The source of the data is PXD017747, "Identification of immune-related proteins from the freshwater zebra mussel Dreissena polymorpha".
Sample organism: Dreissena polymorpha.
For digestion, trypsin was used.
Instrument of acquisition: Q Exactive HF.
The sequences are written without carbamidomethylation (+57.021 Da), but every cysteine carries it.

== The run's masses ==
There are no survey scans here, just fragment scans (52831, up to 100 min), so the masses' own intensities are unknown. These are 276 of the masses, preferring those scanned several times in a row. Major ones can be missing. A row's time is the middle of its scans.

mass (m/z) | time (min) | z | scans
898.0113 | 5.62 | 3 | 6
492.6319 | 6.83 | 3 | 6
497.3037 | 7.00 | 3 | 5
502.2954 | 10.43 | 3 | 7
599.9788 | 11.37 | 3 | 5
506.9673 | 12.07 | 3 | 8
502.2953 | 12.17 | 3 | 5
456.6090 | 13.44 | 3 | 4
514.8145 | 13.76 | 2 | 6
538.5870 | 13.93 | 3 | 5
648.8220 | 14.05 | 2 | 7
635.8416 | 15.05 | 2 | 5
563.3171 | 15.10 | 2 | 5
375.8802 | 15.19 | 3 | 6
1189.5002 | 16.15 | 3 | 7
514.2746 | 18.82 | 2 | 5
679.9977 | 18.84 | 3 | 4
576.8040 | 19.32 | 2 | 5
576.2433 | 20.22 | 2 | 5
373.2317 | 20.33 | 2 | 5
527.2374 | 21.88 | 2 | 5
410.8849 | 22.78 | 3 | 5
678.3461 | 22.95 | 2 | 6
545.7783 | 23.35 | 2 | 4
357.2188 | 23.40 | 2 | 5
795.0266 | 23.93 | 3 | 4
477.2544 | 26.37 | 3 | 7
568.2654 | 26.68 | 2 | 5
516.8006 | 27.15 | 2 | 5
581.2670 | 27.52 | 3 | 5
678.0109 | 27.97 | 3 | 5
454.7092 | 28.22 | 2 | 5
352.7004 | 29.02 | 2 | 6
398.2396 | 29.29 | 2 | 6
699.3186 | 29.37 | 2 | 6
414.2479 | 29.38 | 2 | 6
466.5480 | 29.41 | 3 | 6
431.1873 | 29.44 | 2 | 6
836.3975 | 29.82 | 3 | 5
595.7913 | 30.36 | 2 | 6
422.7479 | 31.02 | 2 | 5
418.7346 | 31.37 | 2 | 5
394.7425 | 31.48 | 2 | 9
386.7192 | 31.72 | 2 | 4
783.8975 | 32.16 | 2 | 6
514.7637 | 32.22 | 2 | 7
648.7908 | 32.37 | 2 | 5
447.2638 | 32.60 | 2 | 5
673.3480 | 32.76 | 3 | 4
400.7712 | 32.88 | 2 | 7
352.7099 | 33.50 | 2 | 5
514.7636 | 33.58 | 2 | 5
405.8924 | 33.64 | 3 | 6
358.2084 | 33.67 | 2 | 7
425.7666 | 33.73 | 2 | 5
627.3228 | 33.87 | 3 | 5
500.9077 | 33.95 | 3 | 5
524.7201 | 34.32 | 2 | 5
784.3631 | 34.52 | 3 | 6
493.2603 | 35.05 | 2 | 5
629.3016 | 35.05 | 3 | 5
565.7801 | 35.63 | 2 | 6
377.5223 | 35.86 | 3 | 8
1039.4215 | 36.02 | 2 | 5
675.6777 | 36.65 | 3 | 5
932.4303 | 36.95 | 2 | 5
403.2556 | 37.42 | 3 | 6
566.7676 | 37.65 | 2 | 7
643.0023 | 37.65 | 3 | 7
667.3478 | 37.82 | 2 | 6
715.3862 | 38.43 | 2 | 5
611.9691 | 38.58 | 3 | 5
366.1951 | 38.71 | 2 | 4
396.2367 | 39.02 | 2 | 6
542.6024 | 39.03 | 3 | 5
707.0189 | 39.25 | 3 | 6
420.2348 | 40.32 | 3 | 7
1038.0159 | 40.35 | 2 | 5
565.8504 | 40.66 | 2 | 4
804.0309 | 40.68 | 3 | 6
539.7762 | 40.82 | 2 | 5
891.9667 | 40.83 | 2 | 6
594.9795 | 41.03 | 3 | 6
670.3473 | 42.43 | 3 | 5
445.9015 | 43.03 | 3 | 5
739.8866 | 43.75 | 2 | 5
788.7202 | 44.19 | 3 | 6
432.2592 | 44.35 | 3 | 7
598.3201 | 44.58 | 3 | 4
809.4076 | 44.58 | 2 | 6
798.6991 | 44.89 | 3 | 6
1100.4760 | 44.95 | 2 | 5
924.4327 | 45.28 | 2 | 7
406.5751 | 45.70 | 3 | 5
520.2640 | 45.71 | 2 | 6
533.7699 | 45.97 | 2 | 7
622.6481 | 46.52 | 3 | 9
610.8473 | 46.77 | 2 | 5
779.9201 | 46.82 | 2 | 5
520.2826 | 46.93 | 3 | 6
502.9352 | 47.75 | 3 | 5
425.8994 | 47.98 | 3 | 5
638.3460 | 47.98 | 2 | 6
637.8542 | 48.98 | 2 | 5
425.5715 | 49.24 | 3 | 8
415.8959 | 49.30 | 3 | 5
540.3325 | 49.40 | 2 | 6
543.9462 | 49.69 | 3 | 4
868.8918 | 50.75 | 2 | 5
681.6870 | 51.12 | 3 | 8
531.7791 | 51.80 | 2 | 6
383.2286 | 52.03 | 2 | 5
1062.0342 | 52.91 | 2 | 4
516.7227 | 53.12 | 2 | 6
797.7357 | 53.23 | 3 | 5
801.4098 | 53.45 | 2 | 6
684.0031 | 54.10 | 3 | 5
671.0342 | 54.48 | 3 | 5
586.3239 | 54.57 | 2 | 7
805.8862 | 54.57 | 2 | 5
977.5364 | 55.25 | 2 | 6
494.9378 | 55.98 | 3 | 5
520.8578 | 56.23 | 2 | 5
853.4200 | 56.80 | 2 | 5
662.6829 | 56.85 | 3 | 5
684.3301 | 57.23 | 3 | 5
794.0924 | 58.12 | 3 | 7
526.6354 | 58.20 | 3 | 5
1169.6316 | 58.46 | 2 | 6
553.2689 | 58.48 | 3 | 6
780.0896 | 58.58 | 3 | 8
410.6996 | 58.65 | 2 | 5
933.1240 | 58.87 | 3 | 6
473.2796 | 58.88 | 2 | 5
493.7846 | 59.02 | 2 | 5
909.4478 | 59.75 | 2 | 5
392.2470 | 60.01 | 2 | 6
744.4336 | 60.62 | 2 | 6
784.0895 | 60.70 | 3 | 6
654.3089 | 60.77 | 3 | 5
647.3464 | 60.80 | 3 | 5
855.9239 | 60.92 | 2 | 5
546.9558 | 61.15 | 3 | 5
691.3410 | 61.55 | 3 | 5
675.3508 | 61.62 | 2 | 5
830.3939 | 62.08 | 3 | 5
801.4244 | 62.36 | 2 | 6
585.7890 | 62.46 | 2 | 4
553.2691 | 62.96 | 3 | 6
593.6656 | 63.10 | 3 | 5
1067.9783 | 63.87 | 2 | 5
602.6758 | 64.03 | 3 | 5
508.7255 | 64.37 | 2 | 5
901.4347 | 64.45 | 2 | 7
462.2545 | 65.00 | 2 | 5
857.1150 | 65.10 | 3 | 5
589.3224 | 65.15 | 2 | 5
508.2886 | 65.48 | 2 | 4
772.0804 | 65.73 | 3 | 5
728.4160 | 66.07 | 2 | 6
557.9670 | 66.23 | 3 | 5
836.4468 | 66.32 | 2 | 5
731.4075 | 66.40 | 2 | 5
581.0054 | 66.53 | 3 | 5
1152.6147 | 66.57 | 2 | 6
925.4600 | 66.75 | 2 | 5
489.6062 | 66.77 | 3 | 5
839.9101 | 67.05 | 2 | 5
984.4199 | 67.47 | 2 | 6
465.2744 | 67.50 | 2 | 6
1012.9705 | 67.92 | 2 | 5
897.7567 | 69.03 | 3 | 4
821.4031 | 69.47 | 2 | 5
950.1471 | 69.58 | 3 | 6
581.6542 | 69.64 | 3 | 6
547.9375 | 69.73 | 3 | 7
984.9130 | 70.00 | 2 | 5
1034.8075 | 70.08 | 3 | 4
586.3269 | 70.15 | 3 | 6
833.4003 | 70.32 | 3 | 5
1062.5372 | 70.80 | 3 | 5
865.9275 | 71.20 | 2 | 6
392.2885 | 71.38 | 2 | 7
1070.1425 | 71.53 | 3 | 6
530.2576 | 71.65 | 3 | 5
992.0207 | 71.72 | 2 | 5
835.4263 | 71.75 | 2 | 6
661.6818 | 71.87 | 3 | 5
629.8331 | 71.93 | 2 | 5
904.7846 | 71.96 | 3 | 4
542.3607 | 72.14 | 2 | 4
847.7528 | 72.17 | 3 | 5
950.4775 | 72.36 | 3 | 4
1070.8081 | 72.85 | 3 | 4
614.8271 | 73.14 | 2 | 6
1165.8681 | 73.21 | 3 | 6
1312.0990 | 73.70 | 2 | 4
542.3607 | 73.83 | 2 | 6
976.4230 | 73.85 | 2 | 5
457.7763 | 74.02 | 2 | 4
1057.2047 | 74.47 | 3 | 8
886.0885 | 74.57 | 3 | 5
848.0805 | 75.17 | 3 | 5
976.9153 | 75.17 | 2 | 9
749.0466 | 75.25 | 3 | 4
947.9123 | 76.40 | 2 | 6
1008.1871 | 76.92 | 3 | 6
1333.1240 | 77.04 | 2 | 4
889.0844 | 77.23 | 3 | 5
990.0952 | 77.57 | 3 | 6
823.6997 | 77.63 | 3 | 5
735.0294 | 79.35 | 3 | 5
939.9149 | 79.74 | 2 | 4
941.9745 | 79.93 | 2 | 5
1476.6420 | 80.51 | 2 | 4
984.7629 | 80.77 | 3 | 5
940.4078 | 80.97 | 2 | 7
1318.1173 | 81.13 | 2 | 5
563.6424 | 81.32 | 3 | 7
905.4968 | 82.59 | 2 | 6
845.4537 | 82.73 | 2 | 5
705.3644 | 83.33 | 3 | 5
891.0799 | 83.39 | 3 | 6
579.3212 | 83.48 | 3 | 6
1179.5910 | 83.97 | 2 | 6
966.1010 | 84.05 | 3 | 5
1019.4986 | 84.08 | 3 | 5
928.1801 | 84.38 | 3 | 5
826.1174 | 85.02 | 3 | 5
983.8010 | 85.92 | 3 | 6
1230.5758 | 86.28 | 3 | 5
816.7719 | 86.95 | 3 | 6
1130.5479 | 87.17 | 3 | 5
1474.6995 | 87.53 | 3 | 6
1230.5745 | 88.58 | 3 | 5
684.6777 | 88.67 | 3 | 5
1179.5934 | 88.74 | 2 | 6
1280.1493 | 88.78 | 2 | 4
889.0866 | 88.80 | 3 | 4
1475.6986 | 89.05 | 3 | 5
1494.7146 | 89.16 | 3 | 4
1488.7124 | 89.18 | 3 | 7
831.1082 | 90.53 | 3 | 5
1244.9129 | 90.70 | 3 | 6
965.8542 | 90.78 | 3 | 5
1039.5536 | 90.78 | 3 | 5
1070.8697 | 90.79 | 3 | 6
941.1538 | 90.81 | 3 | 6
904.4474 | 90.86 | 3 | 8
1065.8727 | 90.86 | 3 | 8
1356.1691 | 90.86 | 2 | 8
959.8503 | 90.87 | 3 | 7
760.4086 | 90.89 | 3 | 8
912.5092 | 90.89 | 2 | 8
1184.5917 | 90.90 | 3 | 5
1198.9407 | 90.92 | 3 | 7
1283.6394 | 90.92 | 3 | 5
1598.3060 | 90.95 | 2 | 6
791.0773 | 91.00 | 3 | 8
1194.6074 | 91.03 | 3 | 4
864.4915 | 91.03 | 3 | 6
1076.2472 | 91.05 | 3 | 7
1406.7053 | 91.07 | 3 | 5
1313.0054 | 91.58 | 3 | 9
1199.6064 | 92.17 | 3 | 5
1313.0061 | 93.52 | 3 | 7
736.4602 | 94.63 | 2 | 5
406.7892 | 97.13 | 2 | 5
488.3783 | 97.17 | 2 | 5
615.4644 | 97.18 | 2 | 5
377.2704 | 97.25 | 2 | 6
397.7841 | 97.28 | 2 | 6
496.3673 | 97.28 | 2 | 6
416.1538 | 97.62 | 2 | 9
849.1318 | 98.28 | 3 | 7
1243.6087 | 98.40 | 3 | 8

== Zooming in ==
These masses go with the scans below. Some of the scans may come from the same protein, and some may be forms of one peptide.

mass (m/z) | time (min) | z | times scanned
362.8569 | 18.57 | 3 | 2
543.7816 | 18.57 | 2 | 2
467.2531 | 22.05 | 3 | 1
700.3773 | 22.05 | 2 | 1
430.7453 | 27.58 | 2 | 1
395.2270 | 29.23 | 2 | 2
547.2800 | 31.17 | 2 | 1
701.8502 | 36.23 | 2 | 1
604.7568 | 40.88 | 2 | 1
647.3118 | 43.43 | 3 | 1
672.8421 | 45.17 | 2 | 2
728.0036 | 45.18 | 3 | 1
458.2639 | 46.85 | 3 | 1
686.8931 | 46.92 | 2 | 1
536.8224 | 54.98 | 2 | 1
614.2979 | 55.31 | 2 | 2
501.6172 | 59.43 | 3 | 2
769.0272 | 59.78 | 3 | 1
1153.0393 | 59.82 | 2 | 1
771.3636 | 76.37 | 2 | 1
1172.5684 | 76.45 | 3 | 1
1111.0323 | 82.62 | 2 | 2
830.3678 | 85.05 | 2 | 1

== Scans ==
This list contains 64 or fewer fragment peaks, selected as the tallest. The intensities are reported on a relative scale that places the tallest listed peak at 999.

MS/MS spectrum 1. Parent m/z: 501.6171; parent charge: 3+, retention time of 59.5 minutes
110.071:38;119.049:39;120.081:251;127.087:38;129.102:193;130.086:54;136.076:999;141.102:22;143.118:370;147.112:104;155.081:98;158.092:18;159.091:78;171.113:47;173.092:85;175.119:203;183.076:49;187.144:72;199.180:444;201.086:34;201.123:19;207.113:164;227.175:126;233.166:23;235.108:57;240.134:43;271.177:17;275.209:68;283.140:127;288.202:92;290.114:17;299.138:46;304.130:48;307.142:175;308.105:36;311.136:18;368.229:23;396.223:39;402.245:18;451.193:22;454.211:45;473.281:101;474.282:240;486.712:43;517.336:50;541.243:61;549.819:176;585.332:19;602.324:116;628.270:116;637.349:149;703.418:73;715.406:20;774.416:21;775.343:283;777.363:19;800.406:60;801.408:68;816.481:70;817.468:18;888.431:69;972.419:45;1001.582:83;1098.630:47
Top candidate: GLYAPGQLWLEKK - firm, 99%
From: Signal peptidase complex catalytic subunit SEC11 (DPMN_089316, A0A9D4QXB6)
Peak assignments: y1-H2O = 129.102, y1-NH3 = 130.086, immonium Y = 136.076, a2 = 143.118, y1 = 147.112, immonium W = 159.091, b2 = 171.113, y2 = 275.209, internal PGQ = 283.140, internal PGQL = 396.223, y4 = 517.336, y9++ = 549.819, y10++ = 585.332, y5 = 703.418, y8 = 1001.582, y9 = 1098.630

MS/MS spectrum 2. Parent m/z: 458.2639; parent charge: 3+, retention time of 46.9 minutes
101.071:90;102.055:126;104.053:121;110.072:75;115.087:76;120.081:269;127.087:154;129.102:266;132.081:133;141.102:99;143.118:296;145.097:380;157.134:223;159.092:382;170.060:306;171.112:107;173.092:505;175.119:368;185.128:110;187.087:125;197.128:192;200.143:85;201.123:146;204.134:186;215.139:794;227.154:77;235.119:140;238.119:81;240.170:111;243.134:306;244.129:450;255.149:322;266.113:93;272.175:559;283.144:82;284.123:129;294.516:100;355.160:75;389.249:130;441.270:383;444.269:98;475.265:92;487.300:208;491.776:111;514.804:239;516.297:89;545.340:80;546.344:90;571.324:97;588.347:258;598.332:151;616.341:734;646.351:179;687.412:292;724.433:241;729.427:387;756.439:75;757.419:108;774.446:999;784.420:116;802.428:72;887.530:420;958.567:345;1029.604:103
Top candidate: IETAALSVIRDGK - firm, 99%
From: isocitrate dehydrogenase (NAD(+)) (DPMN_106364, A0A9D4K4U7)
Peak assignments: immonium E = 102.055, y1-H2O = 129.102, y2 = 204.134, a2 = 215.139, b2 = 243.134, internal TAA = 244.129, y8++ = 444.269, y4 = 475.265, y5-NH3 = 571.324, y5 = 588.347, y6 = 687.412, y7-H2O = 756.439, y7-NH3 = 757.419, y7 = 774.446, y8 = 887.530, y9 = 958.567, y10 = 1029.604

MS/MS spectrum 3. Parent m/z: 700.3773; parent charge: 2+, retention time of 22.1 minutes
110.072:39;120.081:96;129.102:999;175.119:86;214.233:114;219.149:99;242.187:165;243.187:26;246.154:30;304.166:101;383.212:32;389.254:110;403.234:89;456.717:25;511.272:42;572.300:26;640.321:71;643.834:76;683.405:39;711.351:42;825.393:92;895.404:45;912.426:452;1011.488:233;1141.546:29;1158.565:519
Top candidate: IKFVSNAEQHAR - firm, 99%
From: Uncharacterized protein (DPMN_026087, A0A9D4LSK1)
Peak assignments: immonium H = 110.072, immonium F = 120.081, y1 = 175.119, b2 = 242.187, y2 = 246.154, y3 = 383.212, b3 = 389.254, y8++ = 456.717, y4 = 511.272, y5 = 640.321, y11++ = 643.834, y6 = 711.351, y7 = 825.393, y8-NH3 = 895.404, y8 = 912.426, y9 = 1011.488, y10-NH3 = 1141.546, y10 = 1158.565

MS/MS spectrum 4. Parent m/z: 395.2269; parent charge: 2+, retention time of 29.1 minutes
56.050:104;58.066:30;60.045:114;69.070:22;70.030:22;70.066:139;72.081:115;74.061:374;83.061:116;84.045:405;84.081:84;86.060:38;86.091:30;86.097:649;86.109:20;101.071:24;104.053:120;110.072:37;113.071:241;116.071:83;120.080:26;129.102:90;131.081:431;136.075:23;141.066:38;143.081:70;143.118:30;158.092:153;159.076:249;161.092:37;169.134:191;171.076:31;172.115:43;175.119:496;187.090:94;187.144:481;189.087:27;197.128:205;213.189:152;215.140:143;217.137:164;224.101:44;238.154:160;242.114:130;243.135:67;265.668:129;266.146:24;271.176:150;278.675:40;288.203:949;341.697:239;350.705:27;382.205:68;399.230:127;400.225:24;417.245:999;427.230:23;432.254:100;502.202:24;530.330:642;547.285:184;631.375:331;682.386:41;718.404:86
Top candidate: ASTIEIR - firm, 99%
From: FAD-dependent oxidoreductase 2 FAD-binding domain-containing protein (DPMN_021448, A0A9D4NM23)
Peak assignments: immonium S = 60.045, immonium T = 74.061, immonium E-H2O = 84.045, immonium L/I = 86.097, a2 = 131.081, b2-H2O = 141.066, y1-NH3 = 158.092, b2 = 159.076, internal ST-CO = 161.092, internal ST-H2O = 171.076, y1 = 175.119, internal TI-CO = 187.144, internal ST = 189.087, internal TI-H2O = 197.128, internal TI = 215.140, b3-H2O = 242.114, internal IE = 243.135, y4++ = 265.668, y2-NH3 = 271.176, y2 = 288.203, y6-H2O++ = 350.705, y3-H2O = 399.230, y3 = 417.245, y4 = 530.330, y5 = 631.375, y6 = 718.404

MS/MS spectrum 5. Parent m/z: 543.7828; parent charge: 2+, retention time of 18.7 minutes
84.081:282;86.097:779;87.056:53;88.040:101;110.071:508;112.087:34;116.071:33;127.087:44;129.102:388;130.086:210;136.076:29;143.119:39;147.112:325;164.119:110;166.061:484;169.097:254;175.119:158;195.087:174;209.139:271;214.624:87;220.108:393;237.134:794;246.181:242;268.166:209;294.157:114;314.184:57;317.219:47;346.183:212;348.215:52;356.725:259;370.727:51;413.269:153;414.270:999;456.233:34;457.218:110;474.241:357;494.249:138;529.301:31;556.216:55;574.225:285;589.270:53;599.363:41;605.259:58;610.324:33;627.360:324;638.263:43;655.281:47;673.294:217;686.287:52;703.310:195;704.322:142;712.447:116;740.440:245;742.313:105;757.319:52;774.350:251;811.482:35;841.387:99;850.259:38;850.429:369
Top candidate: VHGTYDPAVK - firm, 99%
From: Uncharacterized protein (DPMN_026087, A0A9D4LSK1)
Peak assignments: immonium K-NH3 = 84.081, immonium D = 88.040, immonium H = 110.071, y1-H2O = 129.102, y1-NH3 = 130.086, immonium Y = 136.076, y1 = 147.112, a2 = 209.139, b2 = 237.134, y2 = 246.181, internal PAV = 268.166, b3 = 294.157, y3 = 317.219, y4 = 414.270, y9++ = 494.249, y5 = 529.301, b6-H2O = 655.281, b6 = 673.294, b8 = 841.387, y8 = 850.429
Likely also present: NKRVEIIANDQGNR (3+, m/z 542.96): y1 = 175.119, y3 = 346.183, y4 = 474.241, y5 = 589.270, b5 = 627.360, y6 = 703.310, b6 = 740.440, y7 = 774.350

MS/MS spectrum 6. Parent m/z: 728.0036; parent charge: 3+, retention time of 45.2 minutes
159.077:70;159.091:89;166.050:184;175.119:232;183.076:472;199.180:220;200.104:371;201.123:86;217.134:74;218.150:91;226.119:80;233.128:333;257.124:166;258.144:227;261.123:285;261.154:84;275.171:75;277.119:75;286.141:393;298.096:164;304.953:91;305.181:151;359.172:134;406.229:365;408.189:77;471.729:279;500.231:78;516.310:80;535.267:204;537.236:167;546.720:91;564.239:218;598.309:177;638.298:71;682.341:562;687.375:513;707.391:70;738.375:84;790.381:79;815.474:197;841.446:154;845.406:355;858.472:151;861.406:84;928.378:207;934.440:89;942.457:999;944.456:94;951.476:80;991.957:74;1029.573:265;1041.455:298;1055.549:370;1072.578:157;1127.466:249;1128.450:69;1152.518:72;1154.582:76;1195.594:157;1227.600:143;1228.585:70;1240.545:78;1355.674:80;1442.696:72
Top candidate: AQGWCHSKGDIPYFETSAK - firm, 99%
From: Ras-related protein Rab-7a (DPMN_118695, A0A9D4GKL0)
Peak assignments: internal SA = 159.077, immonium W = 159.091, b2-NH3 = 183.076, b2 = 200.104, y2-NH3 = 201.123, y2 = 218.150, internal PY-CO = 233.128, b3 = 257.124, internal PY = 261.123, internal FE = 277.119, internal GDI = 286.141, internal CH = 298.096, y3 = 305.181, y4 = 406.229, internal PYF = 408.189, y8++ = 471.729, y5 = 535.267, internal PYFE = 537.236, b10++ = 564.239, y6 = 682.341, y14++ = 790.381, y7 = 845.406, y15-H2O++ = 861.406, y8 = 942.457, y17++ = 991.957, y9 = 1055.549, b10 = 1127.466, y11 = 1227.600, b11 = 1240.545, y12 = 1355.674, y13 = 1442.696

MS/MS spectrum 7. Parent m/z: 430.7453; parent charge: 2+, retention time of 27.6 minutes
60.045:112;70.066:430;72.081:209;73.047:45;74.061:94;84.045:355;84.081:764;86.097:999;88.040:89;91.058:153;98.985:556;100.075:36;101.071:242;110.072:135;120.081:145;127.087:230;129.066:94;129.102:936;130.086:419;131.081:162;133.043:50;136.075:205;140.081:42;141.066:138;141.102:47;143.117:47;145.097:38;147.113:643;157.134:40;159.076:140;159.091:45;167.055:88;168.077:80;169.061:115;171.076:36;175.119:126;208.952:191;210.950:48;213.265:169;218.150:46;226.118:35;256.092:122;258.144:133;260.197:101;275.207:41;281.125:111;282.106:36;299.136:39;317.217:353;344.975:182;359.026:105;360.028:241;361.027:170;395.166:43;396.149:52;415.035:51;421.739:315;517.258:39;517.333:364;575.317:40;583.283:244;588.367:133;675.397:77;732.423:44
Top candidate: QGSASLGLK - firm, 99%
From: Proteasome subunit alpha type (DPMN_044911, A0A9D4HZ59)
Peak assignments: immonium S = 60.045, immonium Q-NH3 = 84.045, immonium K-NH3 = 84.081, immonium L/I = 86.097, a1 = 101.071, y1-H2O = 129.102, y1-NH3 = 130.086, y1 = 147.113, b2-H2O = 168.077, b2-NH3 = 169.061, b3-NH3 = 256.092, internal SLG = 258.144, y2 = 260.197, y3 = 317.217, parent-H2O++ = 421.739, y5 = 517.333, b7-H2O = 583.283, y6 = 588.367, y7 = 675.397, y8 = 732.423

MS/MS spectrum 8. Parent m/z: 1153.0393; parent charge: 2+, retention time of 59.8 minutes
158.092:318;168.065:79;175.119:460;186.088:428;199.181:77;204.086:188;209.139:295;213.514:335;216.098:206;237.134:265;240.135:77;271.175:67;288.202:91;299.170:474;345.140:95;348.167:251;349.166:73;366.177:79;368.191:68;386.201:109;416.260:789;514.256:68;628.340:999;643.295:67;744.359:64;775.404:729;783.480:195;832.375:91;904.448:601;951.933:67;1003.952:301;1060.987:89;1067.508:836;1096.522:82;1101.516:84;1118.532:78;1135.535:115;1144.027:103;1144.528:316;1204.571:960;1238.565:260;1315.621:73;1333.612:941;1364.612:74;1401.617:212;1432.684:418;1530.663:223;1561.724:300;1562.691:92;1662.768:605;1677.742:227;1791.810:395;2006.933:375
Top candidate: NALSQETEVEHYEFPDQIR - firm, 99%
From: Ras-related protein Rab-7a (DPMN_118695, A0A9D4GKL0)
Peak assignments: a2 = 158.092, y1 = 175.119, b2 = 186.088, internal SQ = 216.098, a3 = 271.175, y2 = 288.202, b3 = 299.170, internal SQE = 345.140, internal VEH-H2O = 348.167, internal VEH = 366.177, b4-H2O = 368.191, b4 = 386.201, y3 = 416.260, b5 = 514.256, y5 = 628.340, b6 = 643.295, b7 = 744.359, y6 = 775.404, y7 = 904.448, y15-NH3++ = 951.933, y16++ = 1003.952, y8 = 1067.508, b10 = 1101.516, parent-H2O++ = 1144.027, parent-NH3++ = 1144.528, y9 = 1204.571, b11 = 1238.565, y10-H2O = 1315.621, y10 = 1333.612, b12 = 1401.617, y11 = 1432.684, b13 = 1530.663, y12 = 1561.724, y13 = 1662.768, b14 = 1677.742, y14 = 1791.810, y16 = 2006.933

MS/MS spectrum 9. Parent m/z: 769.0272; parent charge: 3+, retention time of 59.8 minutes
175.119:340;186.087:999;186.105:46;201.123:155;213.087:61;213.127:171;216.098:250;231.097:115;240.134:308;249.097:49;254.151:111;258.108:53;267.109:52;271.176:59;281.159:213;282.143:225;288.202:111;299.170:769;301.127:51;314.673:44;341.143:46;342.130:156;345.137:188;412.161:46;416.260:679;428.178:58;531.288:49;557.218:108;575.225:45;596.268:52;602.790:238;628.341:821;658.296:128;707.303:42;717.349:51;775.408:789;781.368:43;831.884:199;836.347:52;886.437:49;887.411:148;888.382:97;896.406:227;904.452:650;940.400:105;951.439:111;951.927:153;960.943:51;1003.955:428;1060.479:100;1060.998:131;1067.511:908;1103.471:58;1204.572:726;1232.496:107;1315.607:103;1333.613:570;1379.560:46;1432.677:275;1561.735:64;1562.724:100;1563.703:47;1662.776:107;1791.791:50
The same neutral mass as scan 8, in a different charge state and at about the same time. Recurring here: scan 8's y8, y9, y10, y11, y12, y13, y14 and y16++.
Top candidate: NALSQETEVEHYEFPDQIR - firm, 99%
From: Ras-related protein Rab-7a (DPMN_118695, A0A9D4GKL0)
Peak assignments: y1 = 175.119, b2 = 186.087, internal LS = 201.123, internal PD = 213.087, internal SQ = 216.098, internal ET = 231.097, internal EH-H2O = 249.097, internal QE = 258.108, internal EH = 267.109, a3 = 271.176, b3-H2O = 281.159, b3-NH3 = 282.143, y2 = 288.202, b3 = 299.170, internal HY = 301.127, y5++ = 314.673, internal PDQ = 341.143, internal SQE = 345.137, y3 = 416.260, y4 = 531.288, y9++ = 602.790, y5 = 628.341, y10-H2O++ = 658.296, y6 = 775.408, y12++ = 781.368, y13++ = 831.884, y7-H2O = 886.437, y14++ = 896.406, y7 = 904.452, y15-H2O++ = 951.439, y15-NH3++ = 951.927, y16++ = 1003.955, y8 = 1067.511, y9 = 1204.572, y10-H2O = 1315.607, y10 = 1333.613, y11 = 1432.677, y12 = 1561.735, y13 = 1662.776, y14 = 1791.791

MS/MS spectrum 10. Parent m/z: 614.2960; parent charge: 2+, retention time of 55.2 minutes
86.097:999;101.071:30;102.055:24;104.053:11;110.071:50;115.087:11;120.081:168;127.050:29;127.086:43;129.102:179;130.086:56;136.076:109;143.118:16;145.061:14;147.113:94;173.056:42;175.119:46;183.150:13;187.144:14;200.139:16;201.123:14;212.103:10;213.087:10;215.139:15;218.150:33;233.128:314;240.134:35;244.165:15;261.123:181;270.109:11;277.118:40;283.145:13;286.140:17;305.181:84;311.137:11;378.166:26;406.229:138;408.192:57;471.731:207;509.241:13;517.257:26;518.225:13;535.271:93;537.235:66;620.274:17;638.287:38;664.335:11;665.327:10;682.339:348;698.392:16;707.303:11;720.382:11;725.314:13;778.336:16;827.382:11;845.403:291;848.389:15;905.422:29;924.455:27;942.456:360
Compared with scan 6, the neutral mass is about 954.41 Da lighter. Shared peaks include scan 6's y2, y3, y4, y5, y6, y7, y8 and y8++. Moved by the same mass: scan 6's b10 to 173.056 (b2 here), b11 to 286.140 (b3 here).
Top candidate: GDIPYFETSAK - firm, 99%
From: Ras-related protein Rab-7a (DPMN_118695, A0A9D4GKL0)
Peak assignments: immonium L/I = 86.097, immonium E = 102.055, immonium F = 120.081, y1-H2O = 129.102, y1-NH3 = 130.086, immonium Y = 136.076, a2 = 145.061, y1 = 147.113, b2 = 173.056, y2-H2O = 200.139, y2-NH3 = 201.123, y2 = 218.150, internal PY-CO = 233.128, internal PY = 261.123, internal FE = 277.118, internal YF-CO = 283.145, b3 = 286.140, y3 = 305.181, internal YF = 311.137, internal FET = 378.166, y4 = 406.229, internal PYF = 408.192, y8++ = 471.731, y5-H2O = 517.257, y5 = 535.271, internal PYFE = 537.235, y6-H2O = 664.335, y6 = 682.339, internal PYFETS = 725.314, y7 = 845.403, y8 = 942.456

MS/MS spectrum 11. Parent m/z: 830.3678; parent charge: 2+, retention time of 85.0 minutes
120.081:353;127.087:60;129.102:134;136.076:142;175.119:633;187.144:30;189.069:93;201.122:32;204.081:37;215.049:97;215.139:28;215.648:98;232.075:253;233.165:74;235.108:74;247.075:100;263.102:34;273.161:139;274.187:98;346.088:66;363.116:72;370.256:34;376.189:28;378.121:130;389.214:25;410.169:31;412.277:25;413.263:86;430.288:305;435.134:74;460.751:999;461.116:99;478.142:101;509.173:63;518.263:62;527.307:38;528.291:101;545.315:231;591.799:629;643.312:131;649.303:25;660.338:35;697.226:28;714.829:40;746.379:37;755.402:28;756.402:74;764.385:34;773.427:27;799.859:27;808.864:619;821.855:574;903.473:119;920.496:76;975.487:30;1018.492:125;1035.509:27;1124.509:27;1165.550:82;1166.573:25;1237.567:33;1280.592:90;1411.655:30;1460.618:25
Top candidate: (+43.01)-GMMDFDFLDDVRR - tentative, 50%
From: Signal peptidase complex catalytic subunit SEC11 (DPMN_089316, A0A9D4QXB6), if the peptide is right
Peak assignments: immonium F = 120.081, y1 = 175.119, a2 = 204.081, b2 = 232.075, internal DF-CO = 235.108, internal MD = 247.075, internal DF = 263.102, b3 = 363.116, internal DFL = 376.189, internal FDF = 410.169, y3-H2O = 412.277, y3-NH3 = 413.263, y3 = 430.288, y7++ = 460.751, b4 = 478.142, internal MDFD = 509.173, y8++ = 518.263, y4-H2O = 527.307, y4-NH3 = 528.291, y4 = 545.315, y9++ = 591.799, y5-NH3 = 643.312, y5 = 660.338, y11++ = 714.829, y6-NH3 = 756.402, y6 = 773.427, parent-NH3++ = 821.855, y7-NH3 = 903.473, y7 = 920.496, y8-NH3 = 1018.492, y10-NH3 = 1280.592

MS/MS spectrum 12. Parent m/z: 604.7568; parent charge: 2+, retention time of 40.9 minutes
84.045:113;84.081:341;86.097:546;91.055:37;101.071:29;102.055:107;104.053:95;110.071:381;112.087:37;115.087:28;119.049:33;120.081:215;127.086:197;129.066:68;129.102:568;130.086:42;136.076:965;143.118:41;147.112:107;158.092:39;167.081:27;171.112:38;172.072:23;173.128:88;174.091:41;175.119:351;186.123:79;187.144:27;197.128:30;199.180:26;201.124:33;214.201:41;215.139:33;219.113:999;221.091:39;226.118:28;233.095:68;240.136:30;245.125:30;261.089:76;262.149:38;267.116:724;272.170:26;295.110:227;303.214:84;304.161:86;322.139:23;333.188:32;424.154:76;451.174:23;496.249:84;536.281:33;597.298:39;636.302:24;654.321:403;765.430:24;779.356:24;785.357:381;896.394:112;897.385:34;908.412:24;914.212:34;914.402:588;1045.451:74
Top candidate: YMEMGTYASR - firm, 99%
From: isocitrate dehydrogenase (NAD(+)) (DPMN_106364, A0A9D4K4U7)
Peak assignments: immonium E-H2O = 84.045, immonium E = 102.055, immonium M = 104.053, immonium R-NH3 = 112.087, immonium Y = 136.076, y1-NH3 = 158.092, y1 = 175.119, internal ME-CO = 233.095, y2-NH3 = 245.125, internal ME = 261.089, y2 = 262.149, a2 = 267.116, b2 = 295.110, internal GTY = 322.139, y3 = 333.188, b3 = 424.154, y4 = 496.249, y5 = 597.298, y6-H2O = 636.302, y6 = 654.321, y7 = 785.357, y8-H2O = 896.394, y8-NH3 = 897.385, y8 = 914.402, y9 = 1045.451

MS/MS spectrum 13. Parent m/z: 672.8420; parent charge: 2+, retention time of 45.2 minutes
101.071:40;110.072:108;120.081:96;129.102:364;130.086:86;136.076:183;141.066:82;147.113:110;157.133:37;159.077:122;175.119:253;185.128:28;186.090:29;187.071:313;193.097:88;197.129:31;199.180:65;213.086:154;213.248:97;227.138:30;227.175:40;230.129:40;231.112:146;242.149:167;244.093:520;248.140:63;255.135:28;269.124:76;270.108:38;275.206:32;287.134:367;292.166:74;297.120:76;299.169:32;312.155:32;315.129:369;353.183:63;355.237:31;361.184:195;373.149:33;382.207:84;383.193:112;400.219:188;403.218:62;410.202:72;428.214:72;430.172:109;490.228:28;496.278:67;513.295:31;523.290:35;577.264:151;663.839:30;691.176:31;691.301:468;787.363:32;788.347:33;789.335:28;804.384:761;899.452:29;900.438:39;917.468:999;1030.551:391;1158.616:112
Top candidate: GEGAILLNSEGER - firm, 99%
From: FAD-dependent oxidoreductase 2 FAD-binding domain-containing protein (DPMN_021448, A0A9D4NM23)
Peak assignments: internal AI-CO = 157.133, a2 = 159.077, y1 = 175.119, internal AI = 185.128, b2 = 187.071, internal IL-CO = 199.180, internal IL = 227.175, internal GAI = 242.149, b3 = 244.093, y2-NH3 = 287.134, b4-H2O = 297.120, b4 = 315.129, y3 = 361.184, a5 = 400.219, b5-H2O = 410.202, b5 = 428.214, y4 = 490.228, b6-H2O = 523.290, parent-H2O++ = 663.839, y6 = 691.301, y7-NH3 = 787.363, y7 = 804.384, y8-H2O = 899.452, y8-NH3 = 900.438, y8 = 917.468, y9 = 1030.551, y11 = 1158.616

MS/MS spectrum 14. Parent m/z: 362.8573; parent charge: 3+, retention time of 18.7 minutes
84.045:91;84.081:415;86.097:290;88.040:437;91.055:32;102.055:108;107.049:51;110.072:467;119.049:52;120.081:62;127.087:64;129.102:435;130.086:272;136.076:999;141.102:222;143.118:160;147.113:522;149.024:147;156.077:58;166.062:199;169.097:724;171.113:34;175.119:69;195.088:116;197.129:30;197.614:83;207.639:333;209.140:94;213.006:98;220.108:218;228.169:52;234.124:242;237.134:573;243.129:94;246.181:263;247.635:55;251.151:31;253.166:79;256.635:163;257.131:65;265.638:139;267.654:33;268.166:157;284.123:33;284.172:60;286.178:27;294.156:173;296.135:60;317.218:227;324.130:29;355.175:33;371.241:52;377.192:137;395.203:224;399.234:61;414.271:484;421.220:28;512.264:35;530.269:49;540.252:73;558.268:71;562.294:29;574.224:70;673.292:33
Same neutral mass as scan 5, in a different charge state and at about the same time. Shared peaks include that scan's b2, b3, b6, y1, y2, y3 and y4.
Top candidate: VHGTYDPAVK - firm, 99%
From: Uncharacterized protein (DPMN_026087, A0A9D4LSK1)
Peak assignments: immonium K-NH3 = 84.081, immonium D = 88.040, immonium H = 110.072, y1-H2O = 129.102, y1-NH3 = 130.086, immonium Y = 136.076, internal PA-CO = 141.102, internal AV-CO = 143.118, y1 = 147.113, internal PA = 169.097, internal AV = 171.113, internal HG = 195.088, y4++ = 207.639, a2 = 209.140, y2-H2O = 228.169, b2 = 237.134, y2 = 246.181, internal PAV = 268.166, internal DPA = 284.123, b3 = 294.156, internal HGT = 296.135, y3 = 317.218, b4-H2O = 377.192, b4 = 395.203, y4 = 414.271, a5 = 530.269, b5-H2O = 540.252, b5 = 558.268, b6 = 673.292

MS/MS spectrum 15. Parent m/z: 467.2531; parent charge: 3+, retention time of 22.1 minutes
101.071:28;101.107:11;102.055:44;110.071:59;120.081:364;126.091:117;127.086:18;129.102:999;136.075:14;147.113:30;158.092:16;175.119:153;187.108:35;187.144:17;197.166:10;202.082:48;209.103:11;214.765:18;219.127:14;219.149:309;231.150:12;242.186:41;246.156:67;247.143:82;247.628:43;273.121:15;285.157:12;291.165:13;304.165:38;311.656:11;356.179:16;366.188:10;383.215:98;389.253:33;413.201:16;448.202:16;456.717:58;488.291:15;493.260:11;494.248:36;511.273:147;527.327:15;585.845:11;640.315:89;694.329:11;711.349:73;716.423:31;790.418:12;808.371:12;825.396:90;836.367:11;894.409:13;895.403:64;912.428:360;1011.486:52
The same neutral mass as scan 3, in a different charge state and at about the same time. Shared peaks include that scan's y3, y4, y5, y6, y7, y8, y8++ and y9.
Top candidate: IKFVSNAEQHAR - firm, 98%
From: Uncharacterized protein (DPMN_026087, A0A9D4LSK1)
Peak assignments: immonium Q = 101.071, immonium K = 101.107, immonium E = 102.055, immonium H = 110.071, immonium F = 120.081, y1-NH3 = 158.092, y1 = 175.119, internal VS = 187.108, internal SN = 202.082, internal HA = 209.103, internal FV-CO = 219.149, b2 = 242.186, y2 = 246.156, internal FV = 247.143, y4-NH3++ = 247.628, internal SNA = 273.121, y5-H2O++ = 311.656, y6++ = 356.179, y3-NH3 = 366.188, y3 = 383.215, b3 = 389.253, y7++ = 413.201, y8-NH3++ = 448.202, y8++ = 456.717, y4-H2O = 493.260, y4-NH3 = 494.248, y4 = 511.273, y5 = 640.315, y6-NH3 = 694.329, y6 = 711.349, y7-NH3 = 808.371, y7 = 825.396, y8-H2O = 894.409, y8-NH3 = 895.403, y8 = 912.428, y9 = 1011.486

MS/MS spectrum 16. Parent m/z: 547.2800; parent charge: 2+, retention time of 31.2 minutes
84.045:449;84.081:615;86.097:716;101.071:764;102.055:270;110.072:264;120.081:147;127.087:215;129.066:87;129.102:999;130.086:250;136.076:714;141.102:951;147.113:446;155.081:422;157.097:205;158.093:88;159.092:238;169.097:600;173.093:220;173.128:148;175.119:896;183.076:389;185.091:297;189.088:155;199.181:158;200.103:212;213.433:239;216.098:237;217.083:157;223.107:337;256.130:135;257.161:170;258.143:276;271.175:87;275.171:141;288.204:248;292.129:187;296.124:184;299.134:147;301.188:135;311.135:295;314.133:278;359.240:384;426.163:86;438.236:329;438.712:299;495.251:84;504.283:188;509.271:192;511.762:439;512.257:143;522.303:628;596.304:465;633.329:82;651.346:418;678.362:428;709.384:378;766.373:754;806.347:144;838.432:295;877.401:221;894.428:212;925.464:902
Top candidate: APSELSAYQK - firm, 99%
From: Proteasome subunit alpha type (DPMN_044911, A0A9D4HZ59)
Peak assignments: immonium E-H2O = 84.045, immonium K-NH3 = 84.081, immonium L/I = 86.097, immonium Q = 101.071, immonium E = 102.055, y1-H2O = 129.102, y1-NH3 = 130.086, immonium Y = 136.076, a2 = 141.102, y1 = 147.113, b2 = 169.097, b3 = 256.130, y2-H2O = 257.161, y2-NH3 = 258.143, y2 = 275.171, internal PSE-H2O = 296.124, internal PSE = 314.133, y3 = 438.236, y4 = 509.271, y9++ = 511.762, y5 = 596.304, y6 = 709.384, y7 = 838.432, y8 = 925.464
Likely also present: EAQDEYAIR (2+, m/z 547.76): y1 = 175.119, y2 = 288.204, y3 = 359.240, y4 = 522.303, y5 = 651.346, y6 = 766.373, y7 = 894.428

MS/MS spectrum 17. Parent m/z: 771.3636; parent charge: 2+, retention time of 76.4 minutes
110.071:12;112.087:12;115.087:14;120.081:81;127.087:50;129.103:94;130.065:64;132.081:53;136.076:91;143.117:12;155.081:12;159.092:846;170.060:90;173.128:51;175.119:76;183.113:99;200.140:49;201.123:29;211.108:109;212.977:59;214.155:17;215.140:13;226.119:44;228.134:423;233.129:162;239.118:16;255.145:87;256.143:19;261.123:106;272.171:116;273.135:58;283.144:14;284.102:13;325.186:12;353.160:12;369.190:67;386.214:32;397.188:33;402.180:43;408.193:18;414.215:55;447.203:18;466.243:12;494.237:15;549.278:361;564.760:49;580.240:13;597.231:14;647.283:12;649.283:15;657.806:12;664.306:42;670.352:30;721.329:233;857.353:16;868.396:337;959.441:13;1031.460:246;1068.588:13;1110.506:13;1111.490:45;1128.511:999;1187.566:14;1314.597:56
Top candidate: LNWPYFGDYNPR - firm, 99%
From: Uncharacterized protein (DPMN_026087, A0A9D4LSK1)
Peak assignments: immonium R-NH3 = 112.087, immonium F = 120.081, immonium Y = 136.076, immonium W = 159.092, y1 = 175.119, a2 = 200.140, b2-NH3 = 211.108, b2 = 228.134, internal PY-CO = 233.129, y2-NH3 = 255.145, internal PY = 261.123, y2 = 272.171, y3-NH3 = 369.190, y3 = 386.214, b3-NH3 = 397.188, internal PYF = 408.193, b3 = 414.215, internal WPY = 447.203, b4-NH3 = 494.237, y4 = 549.278, y9++ = 564.760, internal PYFGD = 580.240, y5-NH3 = 647.283, y10-NH3++ = 649.283, y10++ = 657.806, y5 = 664.306, y6 = 721.329, y7 = 868.396, y8 = 1031.460, y9-H2O = 1110.506, y9-NH3 = 1111.490, y9 = 1128.511, y10 = 1314.597

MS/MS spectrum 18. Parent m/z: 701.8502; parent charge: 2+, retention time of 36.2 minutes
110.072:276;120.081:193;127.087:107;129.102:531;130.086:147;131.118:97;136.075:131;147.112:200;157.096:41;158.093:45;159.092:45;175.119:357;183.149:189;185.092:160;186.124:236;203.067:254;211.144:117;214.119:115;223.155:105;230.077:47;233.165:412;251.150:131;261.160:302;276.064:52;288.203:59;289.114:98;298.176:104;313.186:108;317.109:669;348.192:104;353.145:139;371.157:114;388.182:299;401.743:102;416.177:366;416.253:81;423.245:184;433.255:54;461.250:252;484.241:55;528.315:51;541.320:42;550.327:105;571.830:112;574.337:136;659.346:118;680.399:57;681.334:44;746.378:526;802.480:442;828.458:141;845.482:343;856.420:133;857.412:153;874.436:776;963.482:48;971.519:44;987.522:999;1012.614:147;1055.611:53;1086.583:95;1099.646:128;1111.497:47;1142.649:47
Top candidate: SDNVIQSNEQLR - firm, 99%
From: MICAL-like protein 2 (DPMN_036752, A0A9D4MA04)
Peak assignments: y1-NH3 = 158.093, y1 = 175.119, b2 = 203.067, y2 = 288.203, a3 = 289.114, b3 = 317.109, a4 = 388.182, b4 = 416.177, y5 = 659.346, y6 = 746.378, y7-H2O = 856.420, y7-NH3 = 857.412, y7 = 874.436, y8 = 987.522, y9 = 1086.583

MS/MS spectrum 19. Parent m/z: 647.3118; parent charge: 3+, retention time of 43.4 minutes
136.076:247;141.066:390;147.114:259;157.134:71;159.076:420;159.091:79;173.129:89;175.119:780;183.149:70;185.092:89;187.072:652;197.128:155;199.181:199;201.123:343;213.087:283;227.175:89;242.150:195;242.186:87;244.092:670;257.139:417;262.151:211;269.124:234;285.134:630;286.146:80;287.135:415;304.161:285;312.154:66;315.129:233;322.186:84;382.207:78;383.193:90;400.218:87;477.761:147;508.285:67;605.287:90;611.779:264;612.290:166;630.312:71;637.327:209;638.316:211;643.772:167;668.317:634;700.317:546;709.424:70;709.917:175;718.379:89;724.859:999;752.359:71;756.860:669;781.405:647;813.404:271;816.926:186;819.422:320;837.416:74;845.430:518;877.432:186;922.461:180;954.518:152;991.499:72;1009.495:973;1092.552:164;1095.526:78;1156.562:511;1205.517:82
Compared with scan 13, the neutral mass is about 595.24 Da heavier. The peaks in common include that scan's b2, b3, b4 and y1.
Top candidate: GEGAILLNSEGERYM(+15.99)ER - firm, 99%
From: FAD-dependent oxidoreductase 2 FAD-binding domain-containing protein (DPMN_021448, A0A9D4NM23)
Peak assignments: immonium Y = 136.076, a2 = 159.076, y1 = 175.119, b2 = 187.072, internal GAI = 242.150, b3 = 244.092, y2-NH3 = 287.135, y2 = 304.161, b4 = 315.129, y10-CH4SO++ = 611.779, y10++ = 643.772, y11-CH4SO++ = 668.317, y11++ = 700.317, y12-CH4SO++ = 724.859, y12++ = 756.860, y13-CH4SO++ = 781.405, y13++ = 813.404, y15-CH4SO++ = 845.430, y15++ = 877.432

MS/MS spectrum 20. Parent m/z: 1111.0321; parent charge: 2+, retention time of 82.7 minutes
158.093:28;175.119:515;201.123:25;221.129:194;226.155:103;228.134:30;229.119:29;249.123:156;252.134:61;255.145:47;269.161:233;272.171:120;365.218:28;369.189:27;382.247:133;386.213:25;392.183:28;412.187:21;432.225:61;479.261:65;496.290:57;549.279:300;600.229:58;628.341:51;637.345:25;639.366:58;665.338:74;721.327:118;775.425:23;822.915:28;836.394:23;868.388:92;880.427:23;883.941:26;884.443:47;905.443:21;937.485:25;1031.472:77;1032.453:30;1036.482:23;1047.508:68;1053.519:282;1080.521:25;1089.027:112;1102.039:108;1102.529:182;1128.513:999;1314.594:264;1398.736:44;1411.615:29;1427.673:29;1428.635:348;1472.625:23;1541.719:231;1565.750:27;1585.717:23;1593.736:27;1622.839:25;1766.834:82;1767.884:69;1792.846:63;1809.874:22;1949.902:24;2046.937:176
Compared with scan 17, this peptide measures about 679.34 Da heavier. Recurring here: that scan's y1, y2, y3, y4, y6, y7, y9 and y10.
Top candidate: TFYPK(+43.01)LNWPYFGDYNPR - good, 90%
From: Uncharacterized protein (DPMN_026087, A0A9D4LSK1)
Peak assignments: y1-NH3 = 158.093, y1 = 175.119, a2 = 221.129, internal LN = 228.134, b2 = 249.123, y2-NH3 = 255.145, internal PK(+43.01) = 269.161, y2 = 272.171, y3-NH3 = 369.189, internal PK(+43.01)L = 382.247, y3 = 386.213, b3 = 412.187, internal YPK(+43.01) = 432.225, internal PK(+43.01)LN = 496.290, y4 = 549.279, y6 = 721.327, y7 = 868.388, y14++ = 905.443, parent-NH3++ = 1102.529, y9 = 1128.513, y10 = 1314.594, y11-NH3 = 1411.615, y11 = 1428.635, y12 = 1541.719, y14-NH3 = 1792.846, y14 = 1809.874, b15 = 1949.902, b16 = 2046.937

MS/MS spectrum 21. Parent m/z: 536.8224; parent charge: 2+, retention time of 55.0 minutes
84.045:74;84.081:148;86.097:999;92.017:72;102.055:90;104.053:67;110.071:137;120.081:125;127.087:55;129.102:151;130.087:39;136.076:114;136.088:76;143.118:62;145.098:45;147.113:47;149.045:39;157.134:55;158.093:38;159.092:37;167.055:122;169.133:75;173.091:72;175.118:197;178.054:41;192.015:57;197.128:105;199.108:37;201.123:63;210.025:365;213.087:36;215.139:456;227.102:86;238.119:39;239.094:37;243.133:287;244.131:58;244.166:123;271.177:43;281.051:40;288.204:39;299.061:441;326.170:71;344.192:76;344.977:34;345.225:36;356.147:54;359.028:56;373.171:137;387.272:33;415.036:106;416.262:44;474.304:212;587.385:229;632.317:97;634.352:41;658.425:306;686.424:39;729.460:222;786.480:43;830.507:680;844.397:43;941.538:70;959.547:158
Relative to scan 2, this peptide measures about 300.14 Da lighter. Shared peaks include scan 2's b2. Moved by the same mass: scan 2's y5 to 288.204 (y2 here), y6 to 387.272 (y3 here), y7 to 474.304 (y4 here), y8 to 587.385 (y5 here), y9 to 658.425 (y6 here).
Top candidate: IETAALSVIR - firm, 99%
From: isocitrate dehydrogenase (NAD(+)) (DPMN_106364, A0A9D4K4U7)
Peak assignments: immonium E-H2O = 84.045, immonium L/I = 86.097, immonium E = 102.055, internal TA-CO = 145.098, y1-NH3 = 158.093, internal TA = 173.091, y1 = 175.118, internal LS = 201.123, a2 = 215.139, b2 = 243.133, y2-NH3 = 271.177, y2 = 288.204, b3-H2O = 326.170, internal ETAA = 373.171, y3 = 387.272, y4 = 474.304, y5 = 587.385, y6 = 658.425, y7 = 729.460, y8 = 830.507, y9-H2O = 941.538, y9 = 959.547

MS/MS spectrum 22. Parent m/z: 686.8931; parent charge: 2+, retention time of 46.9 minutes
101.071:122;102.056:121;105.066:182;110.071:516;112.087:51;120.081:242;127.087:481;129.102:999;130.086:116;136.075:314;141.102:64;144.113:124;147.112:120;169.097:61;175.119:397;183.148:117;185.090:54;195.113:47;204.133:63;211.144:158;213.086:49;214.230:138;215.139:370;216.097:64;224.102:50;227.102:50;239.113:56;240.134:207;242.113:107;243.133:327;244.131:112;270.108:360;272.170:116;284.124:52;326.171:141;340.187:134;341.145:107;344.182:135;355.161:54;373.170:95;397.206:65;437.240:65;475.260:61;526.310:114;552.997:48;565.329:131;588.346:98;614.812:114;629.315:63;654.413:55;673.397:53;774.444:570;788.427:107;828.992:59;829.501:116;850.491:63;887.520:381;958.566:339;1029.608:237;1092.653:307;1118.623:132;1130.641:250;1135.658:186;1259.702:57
Same neutral mass as scan 2, at another charge and at about the same time. Shared peaks include that scan's b2, y2, y4, y5, y7, y8, y9 and y10.
Top candidate: IETAALSVIRDGK - firm, 99%
From: isocitrate dehydrogenase (NAD(+)) (DPMN_106364, A0A9D4K4U7)
Peak assignments: immonium E = 102.056, immonium R-NH3 = 112.087, y1-H2O = 129.102, y1-NH3 = 130.086, y1 = 147.112, y2 = 204.133, a2 = 215.139, b2 = 243.133, b3-H2O = 326.171, b3 = 344.182, internal ETAA = 373.170, b4-H2O = 397.206, y4 = 475.260, y5 = 588.346, y7 = 774.444, y8 = 887.520, y9 = 958.566, y10 = 1029.608, y11 = 1130.641, y12 = 1259.702

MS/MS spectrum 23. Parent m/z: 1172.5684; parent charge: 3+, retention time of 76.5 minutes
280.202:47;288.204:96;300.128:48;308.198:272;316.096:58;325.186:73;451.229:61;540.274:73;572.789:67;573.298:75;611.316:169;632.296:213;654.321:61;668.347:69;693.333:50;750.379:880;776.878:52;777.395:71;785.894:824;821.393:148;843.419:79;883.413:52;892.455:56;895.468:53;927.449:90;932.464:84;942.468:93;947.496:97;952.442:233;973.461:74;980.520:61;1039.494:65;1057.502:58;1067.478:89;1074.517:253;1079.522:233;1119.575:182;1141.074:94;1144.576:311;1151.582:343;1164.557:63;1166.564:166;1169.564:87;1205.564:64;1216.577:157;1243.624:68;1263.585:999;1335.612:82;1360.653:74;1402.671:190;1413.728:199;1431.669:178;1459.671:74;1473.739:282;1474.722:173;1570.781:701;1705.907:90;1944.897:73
Top candidate: EMPNLKSEEEFPTLGGNAPPIPVDSDPTTFER selected as M+1 - good, 85%
From: Protein CDV3 homolog (DPMN_074835, A0A9D4BLX9)
Peak assignments: internal GGNA = 300.128, internal PPI = 308.198, internal PNL = 325.186, y3 = 451.229, y11++ = 632.296, y6 = 750.379, y14-H2O++ = 776.878, y14++ = 785.894, y8 = 952.442, y9 = 1067.478, y22++ = 1164.557, parent-NH3+++ = 1166.564, y11 = 1263.585, b12 = 1431.669, y13 = 1473.739, y14 = 1570.781, b18 = 1944.897

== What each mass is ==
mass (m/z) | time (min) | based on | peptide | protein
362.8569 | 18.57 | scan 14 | VHGTYDPAVK | Uncharacterized protein (A0A9D4LSK1)
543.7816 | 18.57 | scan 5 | VHGTYDPAVK | Uncharacterized protein (A0A9D4LSK1)
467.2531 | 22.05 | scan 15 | IKFVSNAEQHAR | Uncharacterized protein (A0A9D4LSK1)
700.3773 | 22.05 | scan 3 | IKFVSNAEQHAR | Uncharacterized protein (A0A9D4LSK1)
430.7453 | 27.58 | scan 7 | QGSASLGLK | Proteasome subunit alpha type (A0A9D4HZ59)
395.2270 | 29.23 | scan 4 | ASTIEIR | FAD-dependent oxidoreductase 2 FAD-binding domain-containing protein (A0A9D4NM23)
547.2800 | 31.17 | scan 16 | APSELSAYQK | Proteasome subunit alpha type (A0A9D4HZ59)
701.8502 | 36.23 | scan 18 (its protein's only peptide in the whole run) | SDNVIQSNEQLR | MICAL-like protein 2 (A0A9D4MA04) (rests on one peptide)
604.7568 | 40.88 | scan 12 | YMEMGTYASR | isocitrate dehydrogenase (NAD(+)) (A0A9D4K4U7)
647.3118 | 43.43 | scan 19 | GEGAILLNSEGERYM(+15.99)ER | FAD-dependent oxidoreductase 2 FAD-binding domain-containing protein (A0A9D4NM23)
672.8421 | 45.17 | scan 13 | GEGAILLNSEGER | FAD-dependent oxidoreductase 2 FAD-binding domain-containing protein (A0A9D4NM23)
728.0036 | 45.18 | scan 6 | AQGWCHSKGDIPYFETSAK | Ras-related protein Rab-7a (A0A9D4GKL0)
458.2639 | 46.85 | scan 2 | IETAALSVIRDGK | isocitrate dehydrogenase (NAD(+)) (A0A9D4K4U7)
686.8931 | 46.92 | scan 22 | IETAALSVIRDGK | isocitrate dehydrogenase (NAD(+)) (A0A9D4K4U7)
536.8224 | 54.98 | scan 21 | IETAALSVIR | isocitrate dehydrogenase (NAD(+)) (A0A9D4K4U7)
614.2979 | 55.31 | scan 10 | GDIPYFETSAK | Ras-related protein Rab-7a (A0A9D4GKL0)
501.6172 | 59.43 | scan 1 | GLYAPGQLWLEKK | Signal peptidase complex catalytic subunit SEC11 (A0A9D4QXB6)
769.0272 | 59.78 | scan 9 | NALSQETEVEHYEFPDQIR | Ras-related protein Rab-7a (A0A9D4GKL0)
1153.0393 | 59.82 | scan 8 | NALSQETEVEHYEFPDQIR | Ras-related protein Rab-7a (A0A9D4GKL0)
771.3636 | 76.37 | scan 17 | LNWPYFGDYNPR | Uncharacterized protein (A0A9D4LSK1)
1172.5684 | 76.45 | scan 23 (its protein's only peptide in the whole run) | EMPNLKSEEEFPTLGGNAPPIPVDSDPTTFER selected as M+1 | Protein CDV3 homolog (A0A9D4BLX9) (rests on one peptide)
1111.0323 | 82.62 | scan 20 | TFYPK(+43.01)LNWPYFGDYNPR | Uncharacterized protein (A0A9D4LSK1)
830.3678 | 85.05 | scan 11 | (+43.01)-GMMDFDFLDDVRR (only a guess) | Signal peptidase complex catalytic subunit SEC11 (A0A9D4QXB6), if the peptide is right

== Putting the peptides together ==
- Scans 2, 12, 21 and 22: 3 peptides of isocitrate dehydrogenase (NAD(+)) (DPMN_106364, A0A9D4K4U7). These scans cover residues 32-54 of its 71 residues.
- Scans 3, 5, 14, 15, 17 and 20: 4 peptides of Uncharacterized protein (DPMN_026087, A0A9D4LSK1). These scans cover residues 8-19 and 24-50 of its 142 residues.
- Scans 4, 13 and 19: 3 peptides of FAD-dependent oxidoreductase 2 FAD-binding domain-containing protein (DPMN_021448, A0A9D4NM23). These scans cover residues 55-71 and 88-94 of its 97 residues.
- Scans 6, 8, 9 and 10: 3 peptides of Ras-related protein Rab-7a (DPMN_118695, A0A9D4GKL0). These scans cover residues 139-157 and 172-190 of its 205 residues.
- Scans 7 and 16: 2 peptides of Proteasome subunit alpha type (DPMN_044911, A0A9D4HZ59). These scans cover residues 31-39 and 52-61 of its 281 residues.